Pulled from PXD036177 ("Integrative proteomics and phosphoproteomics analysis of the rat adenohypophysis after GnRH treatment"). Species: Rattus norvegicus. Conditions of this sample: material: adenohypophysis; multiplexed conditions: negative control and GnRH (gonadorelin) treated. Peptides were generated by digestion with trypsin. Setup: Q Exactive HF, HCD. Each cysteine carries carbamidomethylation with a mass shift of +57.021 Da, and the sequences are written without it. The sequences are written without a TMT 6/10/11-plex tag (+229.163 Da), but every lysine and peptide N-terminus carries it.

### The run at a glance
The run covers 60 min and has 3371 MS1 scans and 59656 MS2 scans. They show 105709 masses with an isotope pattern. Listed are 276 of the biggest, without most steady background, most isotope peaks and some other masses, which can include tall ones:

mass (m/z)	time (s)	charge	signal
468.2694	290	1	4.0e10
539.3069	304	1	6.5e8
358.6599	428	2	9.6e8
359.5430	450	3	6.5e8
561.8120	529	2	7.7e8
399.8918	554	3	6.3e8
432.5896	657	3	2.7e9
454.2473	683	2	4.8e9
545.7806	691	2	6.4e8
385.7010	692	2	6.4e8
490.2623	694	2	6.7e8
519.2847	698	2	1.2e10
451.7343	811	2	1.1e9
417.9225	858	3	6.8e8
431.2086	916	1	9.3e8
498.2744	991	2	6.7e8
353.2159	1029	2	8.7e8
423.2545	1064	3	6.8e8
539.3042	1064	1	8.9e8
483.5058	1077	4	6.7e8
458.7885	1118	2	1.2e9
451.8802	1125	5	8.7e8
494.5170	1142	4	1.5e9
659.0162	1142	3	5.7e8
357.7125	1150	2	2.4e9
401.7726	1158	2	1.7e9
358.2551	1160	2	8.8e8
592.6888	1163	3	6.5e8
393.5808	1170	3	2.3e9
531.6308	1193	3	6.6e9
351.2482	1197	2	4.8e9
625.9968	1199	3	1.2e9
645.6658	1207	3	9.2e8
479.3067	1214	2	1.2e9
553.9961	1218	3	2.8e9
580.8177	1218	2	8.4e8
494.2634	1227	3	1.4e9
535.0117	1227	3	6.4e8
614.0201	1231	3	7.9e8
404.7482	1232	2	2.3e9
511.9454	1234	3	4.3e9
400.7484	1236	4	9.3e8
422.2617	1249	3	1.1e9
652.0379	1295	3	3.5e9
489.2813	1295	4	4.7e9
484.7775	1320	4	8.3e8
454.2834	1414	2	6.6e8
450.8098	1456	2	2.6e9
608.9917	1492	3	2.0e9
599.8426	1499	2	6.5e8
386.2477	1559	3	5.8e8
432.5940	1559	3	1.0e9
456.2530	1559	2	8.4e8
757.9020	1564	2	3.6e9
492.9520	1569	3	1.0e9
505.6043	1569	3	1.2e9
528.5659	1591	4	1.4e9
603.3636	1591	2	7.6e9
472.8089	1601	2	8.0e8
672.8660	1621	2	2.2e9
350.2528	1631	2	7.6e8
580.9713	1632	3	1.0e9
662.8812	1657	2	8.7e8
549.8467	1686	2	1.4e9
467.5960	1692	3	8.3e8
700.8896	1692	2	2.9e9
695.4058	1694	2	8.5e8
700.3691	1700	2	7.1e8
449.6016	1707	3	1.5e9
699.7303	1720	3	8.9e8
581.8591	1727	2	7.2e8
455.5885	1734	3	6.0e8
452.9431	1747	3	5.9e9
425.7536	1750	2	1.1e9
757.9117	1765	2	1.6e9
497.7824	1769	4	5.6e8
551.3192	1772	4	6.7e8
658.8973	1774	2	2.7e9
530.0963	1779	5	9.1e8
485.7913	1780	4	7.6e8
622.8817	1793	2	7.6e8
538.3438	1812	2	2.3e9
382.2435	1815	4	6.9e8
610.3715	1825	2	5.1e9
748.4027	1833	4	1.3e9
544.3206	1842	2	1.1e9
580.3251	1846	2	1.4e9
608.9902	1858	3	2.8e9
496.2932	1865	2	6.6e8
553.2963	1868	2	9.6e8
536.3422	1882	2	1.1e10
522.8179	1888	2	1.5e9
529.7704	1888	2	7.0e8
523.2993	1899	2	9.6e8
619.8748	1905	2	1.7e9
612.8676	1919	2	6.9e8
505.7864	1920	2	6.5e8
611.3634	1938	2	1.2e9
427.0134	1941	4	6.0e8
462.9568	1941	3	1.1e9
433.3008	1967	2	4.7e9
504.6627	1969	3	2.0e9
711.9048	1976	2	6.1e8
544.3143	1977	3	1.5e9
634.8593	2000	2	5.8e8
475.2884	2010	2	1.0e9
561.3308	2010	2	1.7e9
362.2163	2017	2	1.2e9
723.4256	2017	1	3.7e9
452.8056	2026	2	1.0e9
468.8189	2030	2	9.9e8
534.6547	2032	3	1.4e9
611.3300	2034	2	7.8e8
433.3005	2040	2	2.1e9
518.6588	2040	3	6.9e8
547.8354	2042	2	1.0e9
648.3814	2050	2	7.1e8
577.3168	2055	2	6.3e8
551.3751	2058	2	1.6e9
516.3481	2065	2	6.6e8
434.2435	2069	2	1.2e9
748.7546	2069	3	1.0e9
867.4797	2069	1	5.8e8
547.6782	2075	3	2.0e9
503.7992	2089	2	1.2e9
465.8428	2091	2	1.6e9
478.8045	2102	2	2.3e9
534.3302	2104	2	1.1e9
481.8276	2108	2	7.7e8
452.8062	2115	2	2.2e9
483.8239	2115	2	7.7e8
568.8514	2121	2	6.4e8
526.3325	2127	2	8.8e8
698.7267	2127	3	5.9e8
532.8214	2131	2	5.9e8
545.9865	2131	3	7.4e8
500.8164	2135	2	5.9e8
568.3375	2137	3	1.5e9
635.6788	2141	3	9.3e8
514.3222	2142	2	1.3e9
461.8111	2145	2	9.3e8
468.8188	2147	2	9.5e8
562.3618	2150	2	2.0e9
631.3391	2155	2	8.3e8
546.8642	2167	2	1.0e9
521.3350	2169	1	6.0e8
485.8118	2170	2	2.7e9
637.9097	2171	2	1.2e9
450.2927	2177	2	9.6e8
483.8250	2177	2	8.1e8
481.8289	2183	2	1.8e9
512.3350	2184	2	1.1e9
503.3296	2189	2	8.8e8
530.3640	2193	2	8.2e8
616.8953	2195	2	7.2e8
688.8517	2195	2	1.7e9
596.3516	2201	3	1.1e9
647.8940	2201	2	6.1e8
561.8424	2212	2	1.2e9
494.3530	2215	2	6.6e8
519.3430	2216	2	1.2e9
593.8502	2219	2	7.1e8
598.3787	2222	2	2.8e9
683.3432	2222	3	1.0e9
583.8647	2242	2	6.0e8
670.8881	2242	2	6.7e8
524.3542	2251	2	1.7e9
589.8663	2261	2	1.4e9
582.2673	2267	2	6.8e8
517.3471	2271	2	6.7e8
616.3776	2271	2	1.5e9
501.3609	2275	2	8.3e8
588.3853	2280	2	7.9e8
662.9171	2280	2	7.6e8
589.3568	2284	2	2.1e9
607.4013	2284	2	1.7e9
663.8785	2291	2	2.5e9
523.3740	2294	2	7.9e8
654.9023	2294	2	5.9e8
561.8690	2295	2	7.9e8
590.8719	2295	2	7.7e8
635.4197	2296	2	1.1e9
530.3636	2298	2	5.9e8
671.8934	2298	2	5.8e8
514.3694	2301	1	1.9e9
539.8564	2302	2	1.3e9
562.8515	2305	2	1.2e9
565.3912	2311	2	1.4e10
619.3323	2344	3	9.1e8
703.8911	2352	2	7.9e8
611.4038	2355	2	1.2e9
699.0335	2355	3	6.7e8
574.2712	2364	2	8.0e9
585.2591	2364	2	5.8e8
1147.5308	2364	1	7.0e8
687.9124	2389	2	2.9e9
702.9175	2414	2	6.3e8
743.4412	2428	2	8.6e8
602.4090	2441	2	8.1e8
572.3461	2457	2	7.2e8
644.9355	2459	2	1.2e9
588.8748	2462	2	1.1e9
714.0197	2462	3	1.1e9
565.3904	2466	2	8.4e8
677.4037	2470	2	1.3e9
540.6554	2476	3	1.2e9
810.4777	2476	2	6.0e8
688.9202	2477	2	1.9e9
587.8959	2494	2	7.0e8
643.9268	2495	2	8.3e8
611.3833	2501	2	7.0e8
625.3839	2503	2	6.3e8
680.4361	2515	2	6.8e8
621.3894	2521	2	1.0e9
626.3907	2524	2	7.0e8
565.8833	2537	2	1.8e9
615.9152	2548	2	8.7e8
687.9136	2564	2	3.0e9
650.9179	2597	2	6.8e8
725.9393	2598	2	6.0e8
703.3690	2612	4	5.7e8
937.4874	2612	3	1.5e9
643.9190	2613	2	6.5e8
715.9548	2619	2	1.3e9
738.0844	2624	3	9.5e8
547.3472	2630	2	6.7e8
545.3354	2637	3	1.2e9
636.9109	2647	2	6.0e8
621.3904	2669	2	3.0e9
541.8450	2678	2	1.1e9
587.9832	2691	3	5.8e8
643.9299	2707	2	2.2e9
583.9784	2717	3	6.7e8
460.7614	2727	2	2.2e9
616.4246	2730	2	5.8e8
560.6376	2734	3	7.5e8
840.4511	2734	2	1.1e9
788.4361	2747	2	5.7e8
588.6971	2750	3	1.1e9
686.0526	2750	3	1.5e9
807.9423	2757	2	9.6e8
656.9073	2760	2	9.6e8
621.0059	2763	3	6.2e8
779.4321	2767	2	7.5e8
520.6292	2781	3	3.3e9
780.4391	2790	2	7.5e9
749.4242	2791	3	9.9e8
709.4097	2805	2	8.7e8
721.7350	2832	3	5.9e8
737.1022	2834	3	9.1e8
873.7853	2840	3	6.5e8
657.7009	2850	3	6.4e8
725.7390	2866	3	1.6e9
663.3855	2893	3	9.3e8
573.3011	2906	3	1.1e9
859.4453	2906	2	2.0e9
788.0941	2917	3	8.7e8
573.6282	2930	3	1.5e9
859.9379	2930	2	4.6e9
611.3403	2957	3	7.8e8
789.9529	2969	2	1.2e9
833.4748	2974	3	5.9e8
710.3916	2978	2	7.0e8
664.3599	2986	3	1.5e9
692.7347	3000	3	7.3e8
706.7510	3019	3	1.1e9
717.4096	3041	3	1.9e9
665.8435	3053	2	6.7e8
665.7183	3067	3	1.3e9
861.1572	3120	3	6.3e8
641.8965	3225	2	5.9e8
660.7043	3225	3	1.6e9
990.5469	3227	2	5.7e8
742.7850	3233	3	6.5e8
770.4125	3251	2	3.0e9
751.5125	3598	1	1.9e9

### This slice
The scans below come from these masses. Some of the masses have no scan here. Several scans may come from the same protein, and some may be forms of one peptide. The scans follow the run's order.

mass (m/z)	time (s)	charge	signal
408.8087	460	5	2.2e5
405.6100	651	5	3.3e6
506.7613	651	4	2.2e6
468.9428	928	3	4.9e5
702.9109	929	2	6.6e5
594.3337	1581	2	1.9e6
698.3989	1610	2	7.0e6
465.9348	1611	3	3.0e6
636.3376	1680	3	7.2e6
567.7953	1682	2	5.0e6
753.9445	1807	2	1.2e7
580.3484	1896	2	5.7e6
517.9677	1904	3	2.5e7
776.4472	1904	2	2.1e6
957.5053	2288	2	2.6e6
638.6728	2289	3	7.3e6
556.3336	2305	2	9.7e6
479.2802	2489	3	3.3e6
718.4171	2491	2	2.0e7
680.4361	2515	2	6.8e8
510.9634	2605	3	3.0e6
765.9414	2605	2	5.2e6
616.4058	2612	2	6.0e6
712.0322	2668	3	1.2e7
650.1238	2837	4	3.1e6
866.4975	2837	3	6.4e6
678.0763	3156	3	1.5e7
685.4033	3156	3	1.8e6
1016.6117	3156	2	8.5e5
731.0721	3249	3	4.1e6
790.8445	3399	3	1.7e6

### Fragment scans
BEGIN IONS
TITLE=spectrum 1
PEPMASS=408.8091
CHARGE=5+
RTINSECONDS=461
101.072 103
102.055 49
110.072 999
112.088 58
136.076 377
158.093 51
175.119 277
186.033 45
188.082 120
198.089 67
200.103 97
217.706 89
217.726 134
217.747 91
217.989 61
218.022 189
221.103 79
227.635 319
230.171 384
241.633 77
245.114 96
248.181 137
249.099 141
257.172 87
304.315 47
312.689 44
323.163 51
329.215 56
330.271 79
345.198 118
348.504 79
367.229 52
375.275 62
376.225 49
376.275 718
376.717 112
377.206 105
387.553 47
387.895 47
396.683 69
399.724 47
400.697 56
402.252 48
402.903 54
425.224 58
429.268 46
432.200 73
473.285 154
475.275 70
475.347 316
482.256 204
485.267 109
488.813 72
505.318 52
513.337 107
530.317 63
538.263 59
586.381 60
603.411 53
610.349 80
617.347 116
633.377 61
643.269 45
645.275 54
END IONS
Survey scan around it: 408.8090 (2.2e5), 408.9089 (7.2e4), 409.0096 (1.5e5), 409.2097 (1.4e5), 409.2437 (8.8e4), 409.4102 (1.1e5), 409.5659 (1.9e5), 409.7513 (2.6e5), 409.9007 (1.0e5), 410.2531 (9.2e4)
Interpreted peaks: 376.28 is y1 +K, 513.34 is y2 +H, 257.17 is y2(2+), 485.27 is y6(2+), 345.20 is b1 +D, 482.26 is b2 +H, 241.63 is b2(2+), 323.16 is b3(2+) +Y, 396.68 is b4(2+) +M(ox), 432.20 is b5(2+) +A, 312.69 is y3-17(2+), 376.72 is y4-17(2+), 101.07 is immonium Q, 102.06 is immonium E, 110.07 is immonium H, 136.08 is immonium Y, 230.17 is whole tag
Leading candidate: DHYM(ox)AAHAEQQHK
Posterior probability: 99%
From: Cyclin T2 (Ccnt2, D3ZGL6)

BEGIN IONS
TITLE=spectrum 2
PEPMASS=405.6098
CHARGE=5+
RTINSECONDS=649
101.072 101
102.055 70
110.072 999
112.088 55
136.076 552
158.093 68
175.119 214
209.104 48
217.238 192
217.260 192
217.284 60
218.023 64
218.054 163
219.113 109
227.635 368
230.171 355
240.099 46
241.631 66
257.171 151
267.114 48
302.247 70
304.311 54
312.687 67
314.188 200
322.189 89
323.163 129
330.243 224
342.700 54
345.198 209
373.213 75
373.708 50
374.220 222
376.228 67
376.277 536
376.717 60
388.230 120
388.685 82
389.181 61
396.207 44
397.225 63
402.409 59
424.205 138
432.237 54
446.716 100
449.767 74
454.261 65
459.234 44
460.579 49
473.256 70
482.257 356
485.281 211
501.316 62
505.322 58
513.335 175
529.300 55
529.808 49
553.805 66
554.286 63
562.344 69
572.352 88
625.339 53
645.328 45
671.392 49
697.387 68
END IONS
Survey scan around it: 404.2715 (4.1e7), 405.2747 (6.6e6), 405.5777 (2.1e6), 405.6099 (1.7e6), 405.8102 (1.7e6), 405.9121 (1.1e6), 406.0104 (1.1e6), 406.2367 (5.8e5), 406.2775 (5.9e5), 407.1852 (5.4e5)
Against scan 1, the neutral mass is about 16.00 Da lighter. Shared peaks include scan 1's b1, b2, b2(2+), b3(2+), y1, y2 and y2(2+). Moved by the same mass, divided by the ion's charge: that scan's b4(2+) to 388.69, b5(2+) to 424.21.
Interpreted peaks: 376.28 is y1 +K, 513.34 is y2 +H, 257.17 is y2(2+), 553.81 is y7(2+), 460.58 is y10(3+) +MAA, 345.20 is b1 +D, 482.26 is b2 +H, 241.63 is b2(2+), 645.33 is b3 +Y, 323.16 is b3(2+), 388.69 is b4(2+) +M, 424.21 is b5(2+) +A, 312.69 is y3-17(2+), 376.72 is y4-17(2+), 454.26 is a2, 209.10 is AH internal, 101.07 is immonium Q, 102.06 is immonium E, 110.07 is immonium H, 136.08 is immonium Y, 230.17 is whole tag
Leading candidate: DHYMAAHAEQQHK
Posterior probability: 99%
From: Cyclin T2 (Ccnt2, D3ZGL6)

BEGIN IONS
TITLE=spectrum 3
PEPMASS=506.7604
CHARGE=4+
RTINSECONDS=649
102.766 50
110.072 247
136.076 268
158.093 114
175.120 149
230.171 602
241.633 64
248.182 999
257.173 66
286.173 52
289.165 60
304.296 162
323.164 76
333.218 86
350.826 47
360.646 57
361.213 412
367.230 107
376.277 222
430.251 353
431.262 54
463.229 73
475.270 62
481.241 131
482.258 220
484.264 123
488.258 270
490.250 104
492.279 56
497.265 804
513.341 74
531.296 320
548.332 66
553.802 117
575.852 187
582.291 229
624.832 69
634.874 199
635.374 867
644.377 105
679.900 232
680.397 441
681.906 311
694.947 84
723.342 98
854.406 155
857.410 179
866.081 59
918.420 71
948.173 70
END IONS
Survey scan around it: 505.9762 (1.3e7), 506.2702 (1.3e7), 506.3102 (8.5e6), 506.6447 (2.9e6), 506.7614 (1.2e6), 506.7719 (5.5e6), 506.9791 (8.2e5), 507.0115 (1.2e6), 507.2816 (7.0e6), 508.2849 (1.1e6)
Same neutral mass as scan 2, in a different charge state and at about the same time. The peaks in common include scan 2's b2, b2(2+), b3(2+), y1, y2, y2(2+) and y7(2+).
Interpreted peaks: 376.28 is y1 +K, 513.34 is y2 +H, 257.17 is y2(2+), 553.80 is y7(2+), 624.83 is y9(2+) +AA, 482.26 is b2 +DH, 241.63 is b2(2+), 323.16 is b3(2+) +Y, 918.42 is b6 +MAA, 110.07 is immonium H, 136.08 is immonium Y, 230.17 is whole tag
Leading candidate: DHYMAAHAEQQHK
Posterior probability: 90%
From: Cyclin T2 (Ccnt2, D3ZGL6)

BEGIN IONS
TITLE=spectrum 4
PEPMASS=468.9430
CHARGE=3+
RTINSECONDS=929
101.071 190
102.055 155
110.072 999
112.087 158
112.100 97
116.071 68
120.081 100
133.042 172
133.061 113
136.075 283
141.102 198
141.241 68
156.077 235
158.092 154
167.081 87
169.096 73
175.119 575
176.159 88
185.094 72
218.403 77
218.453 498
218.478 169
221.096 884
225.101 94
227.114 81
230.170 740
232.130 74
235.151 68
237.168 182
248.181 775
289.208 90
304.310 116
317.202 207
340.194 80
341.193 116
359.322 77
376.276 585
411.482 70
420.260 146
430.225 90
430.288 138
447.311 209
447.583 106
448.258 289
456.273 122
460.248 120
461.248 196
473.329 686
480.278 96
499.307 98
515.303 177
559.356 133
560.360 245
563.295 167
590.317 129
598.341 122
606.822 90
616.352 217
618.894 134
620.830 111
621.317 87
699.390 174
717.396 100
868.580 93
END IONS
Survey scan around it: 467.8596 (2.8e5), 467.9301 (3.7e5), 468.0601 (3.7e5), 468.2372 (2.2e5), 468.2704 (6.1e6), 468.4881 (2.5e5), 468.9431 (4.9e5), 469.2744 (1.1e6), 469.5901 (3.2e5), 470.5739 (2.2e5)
Interpreted peaks: 376.28 is y1 +K, 473.33 is y2 +P, 237.17 is y2(2+), 560.36 is y3 +S, 317.20 is b1 +S, 515.30 is b3 +PT, 616.35 is b4 +T, 717.40 is b5 +T, 598.34 is b4-18, 699.39 is b5-18, 289.21 is a1, 101.07 is immonium Q, 230.17 is whole tag
Leading candidate: SPTTTQSPK
Posterior probability: 99%
From: E3 ubiquitin-protein ligase TRIP12 (Trip12, F1LP64)

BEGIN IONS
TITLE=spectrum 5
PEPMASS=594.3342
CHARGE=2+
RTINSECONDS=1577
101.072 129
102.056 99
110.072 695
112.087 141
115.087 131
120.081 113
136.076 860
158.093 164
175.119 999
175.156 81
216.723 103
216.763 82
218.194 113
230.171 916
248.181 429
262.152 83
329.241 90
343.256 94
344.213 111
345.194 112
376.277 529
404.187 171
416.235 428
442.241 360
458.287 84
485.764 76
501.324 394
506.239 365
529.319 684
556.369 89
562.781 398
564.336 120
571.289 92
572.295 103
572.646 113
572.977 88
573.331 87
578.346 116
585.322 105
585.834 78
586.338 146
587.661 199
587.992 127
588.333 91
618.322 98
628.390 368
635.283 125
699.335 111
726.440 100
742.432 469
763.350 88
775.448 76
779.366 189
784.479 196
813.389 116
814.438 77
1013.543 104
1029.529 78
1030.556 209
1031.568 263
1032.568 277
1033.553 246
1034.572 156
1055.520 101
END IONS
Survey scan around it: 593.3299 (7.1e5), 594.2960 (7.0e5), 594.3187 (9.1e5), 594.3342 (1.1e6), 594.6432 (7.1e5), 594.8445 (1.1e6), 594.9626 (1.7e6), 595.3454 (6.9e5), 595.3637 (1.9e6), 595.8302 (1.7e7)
Interpreted peaks: 175.12 is y1 +R, 404.19 is y3 +ND, 344.21 is b1 +N, 556.37 is b3 +VL, 784.48 is b5 +LD, 1013.54 is b7 +ND, 158.09 is y1-17, 585.32 is prec-18(2+), 112.09 is immonium R-17, 230.17 is whole tag
Leading candidate: NVLLDNDR
Posterior probability: 80%
Also possible: none of these (20%)
From: Tyrosine-protein kinase (Tyk2, A0ABK0LYP8), if the peptide is right

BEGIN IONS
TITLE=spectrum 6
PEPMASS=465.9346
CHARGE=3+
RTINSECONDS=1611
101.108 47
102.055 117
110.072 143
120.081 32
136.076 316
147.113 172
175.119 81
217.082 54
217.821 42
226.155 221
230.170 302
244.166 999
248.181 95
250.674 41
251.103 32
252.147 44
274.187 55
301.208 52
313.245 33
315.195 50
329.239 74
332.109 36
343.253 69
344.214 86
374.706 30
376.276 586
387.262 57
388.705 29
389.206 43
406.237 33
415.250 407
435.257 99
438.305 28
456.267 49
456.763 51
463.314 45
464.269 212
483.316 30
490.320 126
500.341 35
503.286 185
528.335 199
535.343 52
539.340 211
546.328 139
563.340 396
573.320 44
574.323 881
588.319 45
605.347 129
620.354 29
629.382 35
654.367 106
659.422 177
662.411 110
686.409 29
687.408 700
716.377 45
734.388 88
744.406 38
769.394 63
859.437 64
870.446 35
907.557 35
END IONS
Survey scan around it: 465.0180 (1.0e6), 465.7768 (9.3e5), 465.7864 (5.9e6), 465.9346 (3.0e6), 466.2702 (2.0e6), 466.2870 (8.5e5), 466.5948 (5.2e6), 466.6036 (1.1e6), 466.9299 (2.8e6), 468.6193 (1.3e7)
Interpreted peaks: 376.28 is y1 +K, 490.32 is y2 +N, 605.35 is y3 +D, 734.39 is y4 +E, 301.21 is b1 +A, 464.27 is b2 +Y, 563.34 is b3 +V, 662.41 is b4 +V, 588.32 is y3-17, 716.38 is y4-18, 535.34 is a3, 102.06 is immonium E, 136.08 is immonium Y, 230.17 is whole tag
Leading candidate: AYVVEDNK
Posterior probability: 99%
From: Trafficking protein particle complex subunit 8 (Trappc8, F1M9W9)
Apparently also in the isolation window: NAITDDYK/3 at m/z 466.59, with 415.25 is b2, 528.34 is b3, 539.34 is y2, 629.38 is b4, 654.37 is y3, 744.41 is b5, 769.39 is y4, 859.44 is b6, 870.45 is y5

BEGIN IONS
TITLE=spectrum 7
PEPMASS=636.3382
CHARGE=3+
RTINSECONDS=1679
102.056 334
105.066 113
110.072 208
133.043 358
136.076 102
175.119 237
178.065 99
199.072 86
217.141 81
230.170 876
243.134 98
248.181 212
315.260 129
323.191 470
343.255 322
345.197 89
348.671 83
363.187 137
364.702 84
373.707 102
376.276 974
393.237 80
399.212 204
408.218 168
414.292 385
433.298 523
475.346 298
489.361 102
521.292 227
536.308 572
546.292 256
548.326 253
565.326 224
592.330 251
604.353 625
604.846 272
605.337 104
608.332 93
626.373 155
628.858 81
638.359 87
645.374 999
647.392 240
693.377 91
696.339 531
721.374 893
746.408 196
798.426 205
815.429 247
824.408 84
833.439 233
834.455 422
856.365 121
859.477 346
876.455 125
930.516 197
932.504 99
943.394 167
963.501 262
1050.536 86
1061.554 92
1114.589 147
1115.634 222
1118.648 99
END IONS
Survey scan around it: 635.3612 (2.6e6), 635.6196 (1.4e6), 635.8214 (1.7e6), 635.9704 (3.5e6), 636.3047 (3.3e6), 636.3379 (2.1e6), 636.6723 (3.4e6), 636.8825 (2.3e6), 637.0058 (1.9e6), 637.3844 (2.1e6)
Interpreted peaks: 376.28 is y1 +K, 433.30 is y2 +G, 548.33 is y3 +D, 645.37 is y4 +P, 323.19 is y4(2+), 546.29 is b3 +GCV, 746.41 is b5 +VT, 833.44 is b6 +S, 932.50 is b7 +V, 1061.55 is b8 +E, 815.43 is b6-18, 102.06 is immonium E, 133.04 is immonium C(cam), 230.17 is whole tag
Leading candidate: GCVVTSVESNPDGK
Posterior probability: 99%
From: Pleckstrin (Plek, Q4KM33)
Apparently also in the isolation window: LAPDGDVK/2 at m/z 636.88, with 414.29 is b2, 475.35 is y2, 626.37 is b4, 647.39 is y4, 798.43 is b6, 859.48 is y6, 930.52 is y7

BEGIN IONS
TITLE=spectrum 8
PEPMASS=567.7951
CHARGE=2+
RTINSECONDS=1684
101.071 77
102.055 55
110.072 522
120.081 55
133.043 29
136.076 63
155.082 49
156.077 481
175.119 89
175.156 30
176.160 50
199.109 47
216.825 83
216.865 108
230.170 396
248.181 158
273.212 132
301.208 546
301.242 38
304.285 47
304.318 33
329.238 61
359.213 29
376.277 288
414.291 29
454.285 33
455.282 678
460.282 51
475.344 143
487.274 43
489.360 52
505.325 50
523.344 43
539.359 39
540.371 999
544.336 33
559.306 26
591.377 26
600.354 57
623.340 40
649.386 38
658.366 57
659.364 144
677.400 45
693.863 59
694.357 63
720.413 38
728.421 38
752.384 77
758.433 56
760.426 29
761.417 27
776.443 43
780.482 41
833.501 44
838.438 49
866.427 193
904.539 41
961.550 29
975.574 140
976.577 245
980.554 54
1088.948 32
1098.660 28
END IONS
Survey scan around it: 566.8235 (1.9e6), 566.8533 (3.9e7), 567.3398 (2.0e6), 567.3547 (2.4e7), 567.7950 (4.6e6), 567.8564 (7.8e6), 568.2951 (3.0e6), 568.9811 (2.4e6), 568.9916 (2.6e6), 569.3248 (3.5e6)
Interpreted peaks: 156.08 is y1 +H, 329.24 is b1 +V, 460.28 is b2 +M, 623.34 is b3 +Y, 752.38 is b4 +E, 866.43 is b5 +N, 301.24 is a1, 102.06 is immonium E, 110.07 is immonium H, 136.08 is immonium Y, 230.17 is whole tag
Leading candidate: VMYENIH
Posterior probability: 80%
Also possible: none of these (20%)
From: Tissue factor pathway inhibitor (Tfpi, Q02445), if the peptide is right

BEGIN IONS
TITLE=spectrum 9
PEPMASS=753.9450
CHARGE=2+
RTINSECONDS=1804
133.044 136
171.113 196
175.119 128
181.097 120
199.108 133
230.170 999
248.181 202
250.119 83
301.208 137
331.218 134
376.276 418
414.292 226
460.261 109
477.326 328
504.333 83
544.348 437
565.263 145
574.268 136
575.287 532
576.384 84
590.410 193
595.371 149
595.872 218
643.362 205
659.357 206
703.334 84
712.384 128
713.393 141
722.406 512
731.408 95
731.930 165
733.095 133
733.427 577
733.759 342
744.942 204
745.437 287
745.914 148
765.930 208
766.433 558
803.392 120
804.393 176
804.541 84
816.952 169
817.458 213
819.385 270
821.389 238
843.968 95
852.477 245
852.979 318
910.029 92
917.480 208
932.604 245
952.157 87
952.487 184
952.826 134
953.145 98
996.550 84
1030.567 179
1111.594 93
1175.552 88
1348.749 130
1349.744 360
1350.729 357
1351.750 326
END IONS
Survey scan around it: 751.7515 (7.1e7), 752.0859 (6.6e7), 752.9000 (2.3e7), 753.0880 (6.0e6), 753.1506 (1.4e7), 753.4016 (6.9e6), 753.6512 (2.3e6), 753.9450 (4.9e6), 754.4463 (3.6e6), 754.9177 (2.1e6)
Interpreted peaks: 376.28 is y1 +K, 477.33 is y2 +T, 590.41 is y3 +I, 804.54 is y5 +TL, 932.60 is y6 +Q, 331.22 is b1 +T, 460.26 is b2 +E, 575.29 is b3 +D, 804.39 is b5 +QT, 917.48 is b6 +L, 1030.57 is b7 +I, 744.94 is prec-18(2+), 745.44 is prec-17(2+), 230.17 is whole tag
Leading candidate: TEDQTLITK
Posterior probability: 99%
From: Cleavage stimulation factor subunit 3 (Cstf3, F1M4W7)

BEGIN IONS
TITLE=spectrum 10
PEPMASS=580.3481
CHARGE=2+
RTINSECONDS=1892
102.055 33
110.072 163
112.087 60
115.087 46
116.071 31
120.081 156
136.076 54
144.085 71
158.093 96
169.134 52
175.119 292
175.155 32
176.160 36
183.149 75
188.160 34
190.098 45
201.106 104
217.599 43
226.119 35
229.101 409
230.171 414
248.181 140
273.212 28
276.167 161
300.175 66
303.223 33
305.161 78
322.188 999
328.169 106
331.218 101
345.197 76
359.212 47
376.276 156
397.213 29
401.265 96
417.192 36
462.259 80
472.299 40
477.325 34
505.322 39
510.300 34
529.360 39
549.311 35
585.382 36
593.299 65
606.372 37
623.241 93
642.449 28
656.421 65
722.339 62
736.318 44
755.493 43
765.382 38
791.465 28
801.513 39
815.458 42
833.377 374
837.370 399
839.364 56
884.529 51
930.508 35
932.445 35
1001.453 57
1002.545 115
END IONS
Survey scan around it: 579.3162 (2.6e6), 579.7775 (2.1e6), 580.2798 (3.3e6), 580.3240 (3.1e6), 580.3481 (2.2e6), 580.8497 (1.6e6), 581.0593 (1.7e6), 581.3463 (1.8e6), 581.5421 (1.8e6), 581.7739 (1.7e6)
Interpreted peaks: 175.12 is y1 +R, 276.17 is y2 +T, 359.21 is b1 +E, 472.30 is b2 +I, 585.38 is b3 +L, 656.42 is b4 +A, 755.49 is b5 +V, 884.53 is b6 +E, 158.09 is y1-17, 331.22 is a1, 102.06 is immonium E, 112.09 is immonium R-17, 230.17 is whole tag
Leading candidate: EILAVETR
Posterior probability: 90%
From: Cc1-3 (Tctn2, Q7TP16)

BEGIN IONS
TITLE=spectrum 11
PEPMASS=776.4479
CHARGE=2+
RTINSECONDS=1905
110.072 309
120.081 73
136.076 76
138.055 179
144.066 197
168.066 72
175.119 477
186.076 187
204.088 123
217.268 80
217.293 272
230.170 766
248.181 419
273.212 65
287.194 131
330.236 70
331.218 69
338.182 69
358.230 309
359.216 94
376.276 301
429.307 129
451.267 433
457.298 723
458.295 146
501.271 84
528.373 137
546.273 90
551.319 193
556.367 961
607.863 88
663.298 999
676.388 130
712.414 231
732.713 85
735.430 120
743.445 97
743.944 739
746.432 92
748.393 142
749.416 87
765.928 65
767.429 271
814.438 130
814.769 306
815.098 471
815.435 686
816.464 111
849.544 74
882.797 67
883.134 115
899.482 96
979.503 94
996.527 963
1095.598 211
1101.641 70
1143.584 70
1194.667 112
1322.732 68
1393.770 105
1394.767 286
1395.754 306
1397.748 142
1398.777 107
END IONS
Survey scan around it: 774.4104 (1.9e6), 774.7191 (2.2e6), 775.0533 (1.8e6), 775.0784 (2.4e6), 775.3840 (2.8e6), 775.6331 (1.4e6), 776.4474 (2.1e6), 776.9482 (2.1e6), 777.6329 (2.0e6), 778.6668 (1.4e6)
Interpreted peaks: 175.12 is y1 +R, 338.18 is y2 +Y, 451.27 is y3 +I, 899.48 is y7, 996.53 is y8 +P, 1095.60 is y9 +V, 1194.67 is y10 +V, 287.19 is b1 +G, 358.23 is b2 +A, 457.30 is b3 +V, 556.37 is b4 +V, 849.54 is b7 +PPV, 1101.64 is b9 +HD, 551.32 is b9(2+), 607.86 is b10(2+) +I, 979.50 is y8-17, 330.24 is a2, 429.31 is a3, 528.37 is a4, 110.07 is immonium H, 136.08 is immonium Y, 230.17 is whole tag
Leading candidate: GAVVPPVHDIYR
Posterior probability: 99%
From: Cleavage stimulation factor subunit 3 (Cstf3, F1M4W7)

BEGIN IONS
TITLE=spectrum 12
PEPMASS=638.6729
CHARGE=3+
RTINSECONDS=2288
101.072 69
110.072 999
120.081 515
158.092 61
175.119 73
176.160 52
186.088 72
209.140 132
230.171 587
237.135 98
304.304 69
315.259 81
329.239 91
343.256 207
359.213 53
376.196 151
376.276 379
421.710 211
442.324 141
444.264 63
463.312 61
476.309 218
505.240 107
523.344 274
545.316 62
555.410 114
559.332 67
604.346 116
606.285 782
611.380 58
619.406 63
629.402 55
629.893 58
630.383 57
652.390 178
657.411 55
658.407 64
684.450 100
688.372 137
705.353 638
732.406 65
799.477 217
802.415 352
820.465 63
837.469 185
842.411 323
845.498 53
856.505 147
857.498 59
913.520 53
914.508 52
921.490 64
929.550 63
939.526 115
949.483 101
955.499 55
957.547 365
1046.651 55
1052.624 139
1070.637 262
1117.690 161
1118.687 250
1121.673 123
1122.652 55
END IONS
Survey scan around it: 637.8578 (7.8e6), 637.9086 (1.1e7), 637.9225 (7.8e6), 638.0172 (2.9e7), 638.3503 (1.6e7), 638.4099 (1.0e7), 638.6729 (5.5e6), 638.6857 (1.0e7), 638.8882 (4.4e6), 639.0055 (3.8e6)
Interpreted peaks: 376.28 is y1 +K, 523.34 is y2 +F, 652.39 is y3 +E, 837.47 is y5 +GQ, 343.26 is b1 +L, 559.33 is b3 +SE, 688.37 is b4 +E, 802.42 is b5 +N, 949.48 is b6 +F, 315.26 is a1, 921.49 is a6, 101.07 is immonium Q, 120.08 is immonium F, 230.17 is whole tag
Leading candidate: LSEENFQGQEFK
Posterior probability: 99%
From: Methionine synthase (Mtr, Q9Z2Q4)

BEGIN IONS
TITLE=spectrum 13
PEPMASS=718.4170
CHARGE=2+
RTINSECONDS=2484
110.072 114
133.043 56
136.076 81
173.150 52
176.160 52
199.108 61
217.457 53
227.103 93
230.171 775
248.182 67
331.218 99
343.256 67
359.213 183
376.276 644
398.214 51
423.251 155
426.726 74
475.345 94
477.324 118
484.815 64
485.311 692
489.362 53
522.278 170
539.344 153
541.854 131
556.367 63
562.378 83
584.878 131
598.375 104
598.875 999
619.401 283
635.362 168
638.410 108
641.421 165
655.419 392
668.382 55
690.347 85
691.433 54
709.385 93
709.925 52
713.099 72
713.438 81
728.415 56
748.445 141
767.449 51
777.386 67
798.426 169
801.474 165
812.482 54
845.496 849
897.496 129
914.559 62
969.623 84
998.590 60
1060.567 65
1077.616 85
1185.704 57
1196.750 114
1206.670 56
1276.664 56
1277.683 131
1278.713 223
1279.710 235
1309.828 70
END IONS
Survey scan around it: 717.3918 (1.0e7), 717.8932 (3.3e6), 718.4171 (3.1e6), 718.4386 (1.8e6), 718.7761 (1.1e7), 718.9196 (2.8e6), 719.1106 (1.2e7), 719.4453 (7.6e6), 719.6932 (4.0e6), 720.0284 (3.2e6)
Interpreted peaks: 376.28 is y1 +K, 539.34 is y2 +Y, 638.41 is y3 +V, 801.47 is y4 +Y, 914.56 is y5 +L, 1077.62 is y6 +Y, 359.21 is b1 +E, 522.28 is b2 +Y, 635.36 is b3 +L, 798.43 is b4 +Y, 897.50 is b5 +V, 1060.57 is b6 +Y, 331.22 is a1, 136.08 is immonium Y, 230.17 is whole tag
Leading candidate: EYLYVYK
Posterior probability: 99%
From: Trafficking protein particle complex subunit 8 (Trappc8, F1M9W9)

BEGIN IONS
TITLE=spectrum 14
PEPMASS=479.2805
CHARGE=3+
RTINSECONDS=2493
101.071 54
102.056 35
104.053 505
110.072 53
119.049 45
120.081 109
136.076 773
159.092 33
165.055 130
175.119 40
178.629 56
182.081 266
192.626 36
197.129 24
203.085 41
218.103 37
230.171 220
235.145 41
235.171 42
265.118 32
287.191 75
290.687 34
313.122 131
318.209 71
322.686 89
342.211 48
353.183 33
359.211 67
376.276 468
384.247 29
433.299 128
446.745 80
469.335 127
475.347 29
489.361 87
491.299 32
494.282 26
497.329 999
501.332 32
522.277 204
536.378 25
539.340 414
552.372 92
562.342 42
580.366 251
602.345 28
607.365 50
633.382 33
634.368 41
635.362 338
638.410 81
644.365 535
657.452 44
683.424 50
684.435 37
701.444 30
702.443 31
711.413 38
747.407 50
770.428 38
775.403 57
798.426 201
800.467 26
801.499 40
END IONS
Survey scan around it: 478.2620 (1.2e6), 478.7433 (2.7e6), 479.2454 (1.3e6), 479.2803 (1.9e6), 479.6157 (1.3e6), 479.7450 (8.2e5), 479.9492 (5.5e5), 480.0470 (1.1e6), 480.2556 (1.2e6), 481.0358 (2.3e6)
Same neutral mass as scan 13, at another charge and at about the same time. The peaks in common include that scan's b1, b2, b3, b4, y1, y2 and y3.
Interpreted peaks: 376.28 is y1 +K, 539.34 is y2 +Y, 638.41 is y3 +V, 359.21 is b1 +E, 522.28 is b2 +Y, 635.36 is b3 +L, 798.43 is b4 +Y, 494.28 is a2, 607.37 is a3, 770.43 is a4, 102.06 is immonium E, 136.08 is immonium Y, 230.17 is whole tag
Leading candidate: EYLYVYK
Posterior probability: 99%
From: Trafficking protein particle complex subunit 8 (Trappc8, F1M9W9)

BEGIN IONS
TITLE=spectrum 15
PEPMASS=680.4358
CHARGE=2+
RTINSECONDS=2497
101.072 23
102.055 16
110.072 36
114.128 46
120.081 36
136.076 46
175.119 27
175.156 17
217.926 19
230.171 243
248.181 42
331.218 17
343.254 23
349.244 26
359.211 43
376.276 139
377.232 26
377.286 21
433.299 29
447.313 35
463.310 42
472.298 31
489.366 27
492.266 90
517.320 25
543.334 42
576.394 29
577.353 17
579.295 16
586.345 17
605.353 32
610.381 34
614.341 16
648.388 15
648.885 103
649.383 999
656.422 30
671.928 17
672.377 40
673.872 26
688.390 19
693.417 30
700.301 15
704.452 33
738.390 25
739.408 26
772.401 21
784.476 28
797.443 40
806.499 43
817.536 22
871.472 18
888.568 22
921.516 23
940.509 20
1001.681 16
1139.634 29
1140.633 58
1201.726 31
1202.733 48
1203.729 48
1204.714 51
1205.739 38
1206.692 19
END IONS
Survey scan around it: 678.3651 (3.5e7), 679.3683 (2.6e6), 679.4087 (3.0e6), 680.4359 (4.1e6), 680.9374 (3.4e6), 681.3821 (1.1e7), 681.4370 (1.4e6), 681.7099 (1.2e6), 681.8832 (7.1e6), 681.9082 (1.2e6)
Interpreted peaks: 376.28 is y1 +K, 463.31 is y2 +S, 576.39 is y3 +I, 704.45 is y4 +Q, 817.54 is y5 +I, 888.57 is y6 +A, 359.21 is b1 +E, 472.30 is b2 +L, 543.33 is b3 +A, 656.42 is b4 +I, 784.48 is b5 +Q, 331.22 is a1, 671.93 is prec-17(2+), 101.07 is immonium Q, 102.06 is immonium E, 230.17 is whole tag
Leading candidate: ELAIQISK
Posterior probability: 99%
From: Integrin alpha-1 (Itga1, P18614)

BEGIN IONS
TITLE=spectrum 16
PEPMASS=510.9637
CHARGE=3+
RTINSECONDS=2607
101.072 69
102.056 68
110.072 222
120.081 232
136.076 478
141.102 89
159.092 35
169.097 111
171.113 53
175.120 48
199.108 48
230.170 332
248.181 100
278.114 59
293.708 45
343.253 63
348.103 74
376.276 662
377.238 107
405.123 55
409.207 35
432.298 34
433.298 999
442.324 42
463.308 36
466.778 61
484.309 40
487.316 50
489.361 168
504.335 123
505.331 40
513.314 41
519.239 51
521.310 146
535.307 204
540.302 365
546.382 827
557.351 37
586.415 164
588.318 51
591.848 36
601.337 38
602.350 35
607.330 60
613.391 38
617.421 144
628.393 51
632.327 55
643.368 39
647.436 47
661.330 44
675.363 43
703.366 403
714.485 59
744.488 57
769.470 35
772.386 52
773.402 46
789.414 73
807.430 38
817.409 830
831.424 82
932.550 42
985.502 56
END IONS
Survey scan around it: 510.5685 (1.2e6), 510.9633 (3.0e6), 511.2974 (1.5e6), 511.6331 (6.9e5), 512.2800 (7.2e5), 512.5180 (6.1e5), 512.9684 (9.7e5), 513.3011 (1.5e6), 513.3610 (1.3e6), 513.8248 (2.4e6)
Interpreted peaks: 376.28 is y1 +K, 433.30 is y2 +G, 546.38 is y3 +I, 617.42 is y4 +A, 377.24 is b1 +F, 540.30 is b2 +Y, 703.37 is b3 +Y, 817.41 is b4 +N, 985.50 is b6 +PA, 789.41 is a4, 141.10 is PA-28 internal, 169.10 is PA internal, 171.11 is IG internal, 278.11 is YN internal, 120.08 is immonium F, 136.08 is immonium Y, 230.17 is whole tag
Leading candidate: FYYNPAIGK
Posterior probability: 99%
From: Tissue factor pathway inhibitor (Tfpi, Q02445)

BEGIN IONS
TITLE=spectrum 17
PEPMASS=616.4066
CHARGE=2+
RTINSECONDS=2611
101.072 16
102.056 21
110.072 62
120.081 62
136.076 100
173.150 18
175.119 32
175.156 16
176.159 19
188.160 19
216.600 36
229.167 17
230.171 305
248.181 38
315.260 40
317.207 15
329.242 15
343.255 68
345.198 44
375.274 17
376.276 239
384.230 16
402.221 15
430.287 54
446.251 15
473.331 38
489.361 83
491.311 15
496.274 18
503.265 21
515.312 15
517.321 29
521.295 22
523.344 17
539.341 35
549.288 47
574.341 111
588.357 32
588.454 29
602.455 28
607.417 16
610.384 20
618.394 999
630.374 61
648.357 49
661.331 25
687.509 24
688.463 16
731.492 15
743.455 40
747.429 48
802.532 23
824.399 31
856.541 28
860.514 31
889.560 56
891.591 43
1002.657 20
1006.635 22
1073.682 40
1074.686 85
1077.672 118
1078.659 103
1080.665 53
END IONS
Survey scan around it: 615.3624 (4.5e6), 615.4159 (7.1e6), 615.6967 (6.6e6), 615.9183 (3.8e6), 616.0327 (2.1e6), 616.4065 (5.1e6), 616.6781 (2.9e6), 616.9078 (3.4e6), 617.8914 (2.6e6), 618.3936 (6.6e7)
Interpreted peaks: 376.28 is y1 +K, 489.36 is y2 +L, 602.46 is y3 +I, 731.49 is y4 +E, 802.53 is y5 +A, 889.56 is y6 +S, 343.26 is b1 +L, 430.29 is b2 +S, 630.37 is b4 +AE, 743.46 is b5 +I, 856.54 is b6 +L, 315.26 is a1, 473.33 is a3, 102.06 is immonium E, 230.17 is whole tag
Leading candidate: LSAEILK
Posterior probability: 95%
Also possible: LSAELLK (5%)
I/L variants: identical fragment masses.
From: Trafficking protein particle complex subunit 8 (Trappc8, F1M9W9)

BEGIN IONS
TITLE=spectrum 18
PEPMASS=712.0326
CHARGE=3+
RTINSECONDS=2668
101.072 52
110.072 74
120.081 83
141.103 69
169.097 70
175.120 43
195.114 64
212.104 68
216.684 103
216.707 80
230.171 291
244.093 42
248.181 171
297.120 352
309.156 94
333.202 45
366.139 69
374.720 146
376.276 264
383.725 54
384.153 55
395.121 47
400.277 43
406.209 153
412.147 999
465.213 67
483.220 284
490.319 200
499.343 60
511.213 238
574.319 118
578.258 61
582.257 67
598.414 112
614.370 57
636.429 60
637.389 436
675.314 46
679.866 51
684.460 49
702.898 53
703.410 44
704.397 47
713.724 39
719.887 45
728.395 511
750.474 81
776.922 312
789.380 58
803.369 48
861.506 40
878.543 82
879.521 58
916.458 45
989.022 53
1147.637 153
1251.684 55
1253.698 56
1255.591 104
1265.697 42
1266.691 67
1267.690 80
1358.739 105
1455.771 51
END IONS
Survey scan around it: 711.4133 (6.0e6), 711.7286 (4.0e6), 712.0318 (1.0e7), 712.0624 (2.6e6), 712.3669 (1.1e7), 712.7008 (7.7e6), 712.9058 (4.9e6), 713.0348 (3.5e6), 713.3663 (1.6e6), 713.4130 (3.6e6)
Interpreted peaks: none
Leading candidate: unassigned

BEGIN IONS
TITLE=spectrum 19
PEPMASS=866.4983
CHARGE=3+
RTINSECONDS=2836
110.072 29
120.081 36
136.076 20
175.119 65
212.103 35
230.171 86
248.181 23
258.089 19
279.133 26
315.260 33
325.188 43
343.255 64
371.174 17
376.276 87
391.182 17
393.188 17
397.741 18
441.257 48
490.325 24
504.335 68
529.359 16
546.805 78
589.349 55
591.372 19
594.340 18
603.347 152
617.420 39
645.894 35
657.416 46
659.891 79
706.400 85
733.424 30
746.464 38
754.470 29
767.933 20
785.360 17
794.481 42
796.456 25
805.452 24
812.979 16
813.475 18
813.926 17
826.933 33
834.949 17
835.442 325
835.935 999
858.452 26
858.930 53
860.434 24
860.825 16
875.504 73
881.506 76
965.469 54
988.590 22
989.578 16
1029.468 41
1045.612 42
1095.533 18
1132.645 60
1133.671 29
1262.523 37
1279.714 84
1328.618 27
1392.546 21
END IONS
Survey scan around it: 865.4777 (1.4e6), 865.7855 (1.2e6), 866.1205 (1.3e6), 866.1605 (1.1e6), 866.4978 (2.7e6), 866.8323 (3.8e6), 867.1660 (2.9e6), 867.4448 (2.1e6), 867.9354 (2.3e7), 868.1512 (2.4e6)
Interpreted peaks: 376.28 is y1 +K, 504.34 is y2 +Q, 617.42 is y3 +I, 746.46 is y4 +E, 875.50 is y5 +E, 988.59 is y6 +I, 1045.61 is y7 +G, 1132.65 is y8 +S, 1279.71 is y9 +F, 529.36 is b3 +TVV, 657.42 is b4 +Q, 794.48 is b5 +H, 397.74 is b5(2+), 881.51 is b6 +S, 441.26 is b6(2+), 546.81 is b8(2+) +PN, 603.35 is b9(2+) +L, 659.89 is b10(2+) +I, 733.42 is b11(2+) +F, 805.45 is b13(2+) +SG, 594.34 is b9-18(2+), 767.93 is b12-18(2+), 860.83 is prec-17(3+), 325.19 is PNL internal, 110.07 is immonium H, 120.08 is immonium F, 230.17 is whole tag
Leading candidate: TVVQHSPNLIFSGIEEIQK
Posterior probability: 99%
From: Integrin alpha-1 (Itga1, P18614)

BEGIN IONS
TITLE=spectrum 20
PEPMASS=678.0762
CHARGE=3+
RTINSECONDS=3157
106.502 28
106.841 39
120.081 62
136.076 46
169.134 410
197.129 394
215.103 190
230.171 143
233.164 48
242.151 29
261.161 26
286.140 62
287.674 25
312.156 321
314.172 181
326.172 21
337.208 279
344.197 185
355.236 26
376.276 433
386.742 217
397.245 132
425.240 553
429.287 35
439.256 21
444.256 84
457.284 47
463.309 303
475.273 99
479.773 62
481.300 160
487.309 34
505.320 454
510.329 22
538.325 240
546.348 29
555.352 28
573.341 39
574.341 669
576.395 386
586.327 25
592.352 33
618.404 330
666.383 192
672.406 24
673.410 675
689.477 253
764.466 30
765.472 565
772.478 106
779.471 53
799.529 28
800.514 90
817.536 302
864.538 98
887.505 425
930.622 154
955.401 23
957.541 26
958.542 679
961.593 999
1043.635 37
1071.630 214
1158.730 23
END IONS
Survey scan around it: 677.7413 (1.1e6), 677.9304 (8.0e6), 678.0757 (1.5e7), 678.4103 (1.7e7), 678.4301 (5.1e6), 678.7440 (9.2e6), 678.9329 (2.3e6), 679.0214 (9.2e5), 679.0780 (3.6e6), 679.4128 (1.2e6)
Interpreted peaks: 376.28 is y1 +K, 505.32 is y2 +E, 618.40 is y3 +L, 765.47 is y4 +F, 864.54 is y5 +V, 961.59 is y6 +P, 481.30 is y6(2+), 779.47 is y12(2+), 475.27 is b3 +SSA, 574.34 is b4 +V, 673.41 is b5 +V, 772.48 is b6 +V, 887.51 is b7 +D, 958.54 is b8 +A, 1071.63 is b9 +I, 487.31 is y2-18, 546.35 is a4, 1043.64 is a9, 672.41 is prec-17(3+), 169.13 is PV-28 internal, 197.13 is PV internal, 215.10 is VD internal, 233.16 is FL-28 internal, 261.16 is FL internal, 286.14 is VDA internal, 314.17 is VVD internal, 344.20 is PVF internal, 457.28 is IPVF internal, 586.33 is PVFLE internal, 120.08 is immonium F, 230.17 is whole tag
Leading candidate: SSAVVVDAIPVFLEK
Posterior probability: 99%
From: E3 ubiquitin-protein ligase TRIP12 (Trip12, F1LP64)

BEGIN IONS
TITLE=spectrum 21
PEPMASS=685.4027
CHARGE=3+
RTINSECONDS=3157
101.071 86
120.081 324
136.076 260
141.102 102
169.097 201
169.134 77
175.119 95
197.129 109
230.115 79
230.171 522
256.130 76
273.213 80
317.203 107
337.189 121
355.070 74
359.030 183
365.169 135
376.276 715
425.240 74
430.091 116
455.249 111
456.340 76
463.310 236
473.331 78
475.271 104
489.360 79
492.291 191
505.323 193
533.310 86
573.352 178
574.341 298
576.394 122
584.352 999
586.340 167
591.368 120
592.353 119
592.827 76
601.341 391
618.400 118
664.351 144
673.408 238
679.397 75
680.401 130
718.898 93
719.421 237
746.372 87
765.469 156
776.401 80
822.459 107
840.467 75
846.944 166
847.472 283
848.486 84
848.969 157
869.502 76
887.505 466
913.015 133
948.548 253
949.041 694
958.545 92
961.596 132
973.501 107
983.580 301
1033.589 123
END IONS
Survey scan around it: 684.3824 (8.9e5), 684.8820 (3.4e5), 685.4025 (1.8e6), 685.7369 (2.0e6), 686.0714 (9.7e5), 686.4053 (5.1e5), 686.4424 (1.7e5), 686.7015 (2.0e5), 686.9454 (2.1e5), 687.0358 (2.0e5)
Interpreted peaks: none
Leading candidate: no reliable match

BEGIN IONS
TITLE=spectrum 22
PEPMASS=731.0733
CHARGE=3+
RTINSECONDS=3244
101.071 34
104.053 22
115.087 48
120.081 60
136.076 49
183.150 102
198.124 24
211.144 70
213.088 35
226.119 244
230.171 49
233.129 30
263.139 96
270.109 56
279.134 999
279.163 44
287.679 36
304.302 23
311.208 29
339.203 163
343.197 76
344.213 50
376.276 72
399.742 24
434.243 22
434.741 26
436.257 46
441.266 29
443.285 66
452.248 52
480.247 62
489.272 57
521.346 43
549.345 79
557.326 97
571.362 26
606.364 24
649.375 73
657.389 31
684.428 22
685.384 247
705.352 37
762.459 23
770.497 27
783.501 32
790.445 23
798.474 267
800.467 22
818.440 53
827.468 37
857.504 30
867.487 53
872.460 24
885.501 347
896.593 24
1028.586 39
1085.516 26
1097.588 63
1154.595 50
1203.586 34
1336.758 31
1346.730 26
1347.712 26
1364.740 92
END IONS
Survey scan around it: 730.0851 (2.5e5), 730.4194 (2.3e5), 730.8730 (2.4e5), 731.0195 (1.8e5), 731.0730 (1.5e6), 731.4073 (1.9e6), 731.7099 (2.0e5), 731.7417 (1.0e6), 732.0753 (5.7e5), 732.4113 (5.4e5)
Interpreted peaks: 279.13 is y2 +PY, 489.27 is y4 +PL, 827.47 is y7 +PQL, 344.21 is b1 +N, 443.29 is b2 +V, 557.33 is b3 +N, 685.38 is b4 +Q, 798.47 is b5 +L, 885.50 is b6 +S, 1097.59 is b8 +PD, 1154.60 is b9 +G, 1364.74 is b11 +PL, 867.49 is b6-18, 1346.73 is b11-18, 1347.71 is b11-17, 657.39 is a4, 857.50 is a6, 183.15 is PL-28 internal, 198.12 is PQ-28 internal, 211.14 is PL internal, 213.09 is PD internal, 226.12 is PQ internal, 270.11 is PDG internal, 339.20 is LPQ internal, 436.26 is PLPQ internal, 480.25 is PDGPL internal, 101.07 is immonium Q, 136.08 is immonium Y, 230.17 is whole tag
Leading candidate: NVNQLSPDGPLPQLPLPY
Posterior probability: 99%
From: Trafficking protein particle complex subunit 8 (Trappc8, F1M9W9)

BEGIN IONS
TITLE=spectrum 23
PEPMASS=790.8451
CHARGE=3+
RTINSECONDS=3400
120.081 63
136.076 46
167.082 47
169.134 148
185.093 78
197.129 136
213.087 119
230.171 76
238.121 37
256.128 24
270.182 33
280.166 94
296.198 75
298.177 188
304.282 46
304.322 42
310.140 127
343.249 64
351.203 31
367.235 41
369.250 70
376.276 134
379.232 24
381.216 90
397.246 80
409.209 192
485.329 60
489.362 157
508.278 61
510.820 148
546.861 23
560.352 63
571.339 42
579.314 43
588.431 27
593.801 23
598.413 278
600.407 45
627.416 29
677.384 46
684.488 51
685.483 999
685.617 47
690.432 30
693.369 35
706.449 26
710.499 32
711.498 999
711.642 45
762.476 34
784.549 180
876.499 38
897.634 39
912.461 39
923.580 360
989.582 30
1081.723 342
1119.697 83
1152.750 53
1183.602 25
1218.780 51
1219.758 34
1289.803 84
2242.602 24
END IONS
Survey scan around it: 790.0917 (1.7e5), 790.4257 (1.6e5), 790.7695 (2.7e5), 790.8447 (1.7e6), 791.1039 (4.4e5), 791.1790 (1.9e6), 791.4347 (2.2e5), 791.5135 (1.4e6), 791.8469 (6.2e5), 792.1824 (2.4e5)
Interpreted peaks: 376.28 is y1 +K, 489.36 is y2 +L, 588.43 is y3 +V, 685.48 is y4 +P, 784.55 is y5 +V, 897.63 is y6 +I, 1081.72 is y8 +PS, 1152.75 is y9 +A, 485.33 is b3 +LAA, 598.41 is b4 +I, 711.50 is b5 +I, 923.58 is b7 +PD, 1119.70 is b9 +PV, 1218.78 is b10 +V, 1289.80 is b11 +A, 167.08 is PS-18 internal, 169.13 is PV-28 internal, 185.09 is PS internal, 197.13 is PV internal, 213.09 is PD internal, 238.12 is APS-18 internal, 256.13 is APS internal, 270.18 is VVA internal, 280.17 is PSI-18 internal, 296.20 is PVV internal, 298.18 is PSI internal, 310.14 is PDP internal, 367.24 is PVVA internal, 369.25 is AAII internal, 397.25 is PSIV internal, 409.21 is PDPV internal, 508.28 is PDPVV internal, 579.31 is PDPVVA internal, 230.17 is whole tag
Leading candidate: LAAIIPDPVVAPSIVPVLK
Posterior probability: 99%
From: Cleavage stimulation factor subunit 3 (Cstf3, F1M4W7)
Apparently also in the isolation window: NLNPEDIDQLITISGMVIR/3 at m/z 790.77, with 571.34 is b3, 876.50 is y8, 912.46 is b6, 989.58 is y9

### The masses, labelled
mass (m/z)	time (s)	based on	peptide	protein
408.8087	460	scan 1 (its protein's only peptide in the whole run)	DHYM(ox)AAHAEQQHK	Ccnt2 (rests on one peptide)
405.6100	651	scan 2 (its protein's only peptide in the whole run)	DHYMAAHAEQQHK	Ccnt2 (rests on one peptide)
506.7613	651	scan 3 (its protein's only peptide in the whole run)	DHYMAAHAEQQHK	Ccnt2 (rests on one peptide)
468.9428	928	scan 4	SPTTTQSPK	Trip12
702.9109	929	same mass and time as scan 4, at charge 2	SPTTTQSPK	Trip12
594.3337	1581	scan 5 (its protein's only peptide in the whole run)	NVLLDNDR (uncertain)	Tyk2, if the peptide is right (rests on one peptide)
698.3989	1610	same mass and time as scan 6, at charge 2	AYVVEDNK	Trappc8
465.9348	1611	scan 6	AYVVEDNK	Trappc8
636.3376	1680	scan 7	GCVVTSVESNPDGK	Plek
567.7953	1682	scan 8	VMYENIH (uncertain)	Tfpi, if the peptide is right
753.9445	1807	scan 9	TEDQTLITK	Cstf3
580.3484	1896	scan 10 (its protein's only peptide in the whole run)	EILAVETR	Tctn2 (rests on one peptide)
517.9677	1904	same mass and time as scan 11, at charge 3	GAVVPPVHDIYR	Cstf3
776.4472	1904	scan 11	GAVVPPVHDIYR	Cstf3
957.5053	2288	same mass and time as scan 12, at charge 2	LSEENFQGQEFK	Mtr
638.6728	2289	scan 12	LSEENFQGQEFK	Mtr
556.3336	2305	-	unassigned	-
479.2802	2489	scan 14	EYLYVYK	Trappc8
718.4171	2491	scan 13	EYLYVYK	Trappc8
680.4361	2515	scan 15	ELAIQISK	Itga1
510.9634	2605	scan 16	FYYNPAIGK	Tfpi
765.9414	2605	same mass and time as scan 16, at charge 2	FYYNPAIGK	Tfpi
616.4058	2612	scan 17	LSAEILK	Trappc8
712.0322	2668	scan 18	unassigned	-
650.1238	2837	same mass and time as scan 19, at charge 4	TVVQHSPNLIFSGIEEIQK	Itga1
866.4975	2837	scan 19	TVVQHSPNLIFSGIEEIQK	Itga1
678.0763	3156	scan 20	SSAVVVDAIPVFLEK	Trip12
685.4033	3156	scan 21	unassigned	-
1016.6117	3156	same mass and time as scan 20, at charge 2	SSAVVVDAIPVFLEK	Trip12
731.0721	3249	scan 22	NVNQLSPDGPLPQLPLPY	Trappc8
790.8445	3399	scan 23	LAAIIPDPVVAPSIVPVLK	Cstf3

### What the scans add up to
- Scans 4 and 20: 2 peptides of E3 ubiquitin-protein ligase TRIP12 (Trip12, F1LP64). These scans cover residues 521-535 and 1063-1071 of its 2025 residues.
- Scans 6, 13, 14, 17 and 22: 4 peptides of Trafficking protein particle complex subunit 8 (Trappc8, F1M9W9). These scans cover residues 508-514, 652-676 and 1251-1258 of its 1440 residues.
- Scans 9, 11 and 23: 3 peptides of Cleavage stimulation factor subunit 3 (Cstf3, F1M4W7). These scans cover residues 266-274, 554-572 and 698-709 of its 717 residues.
- Scans 15 and 19: 2 peptides of Integrin alpha-1 (Itga1, P18614). These scans cover residues 856-874 and 1127-1134 of its 1180 residues.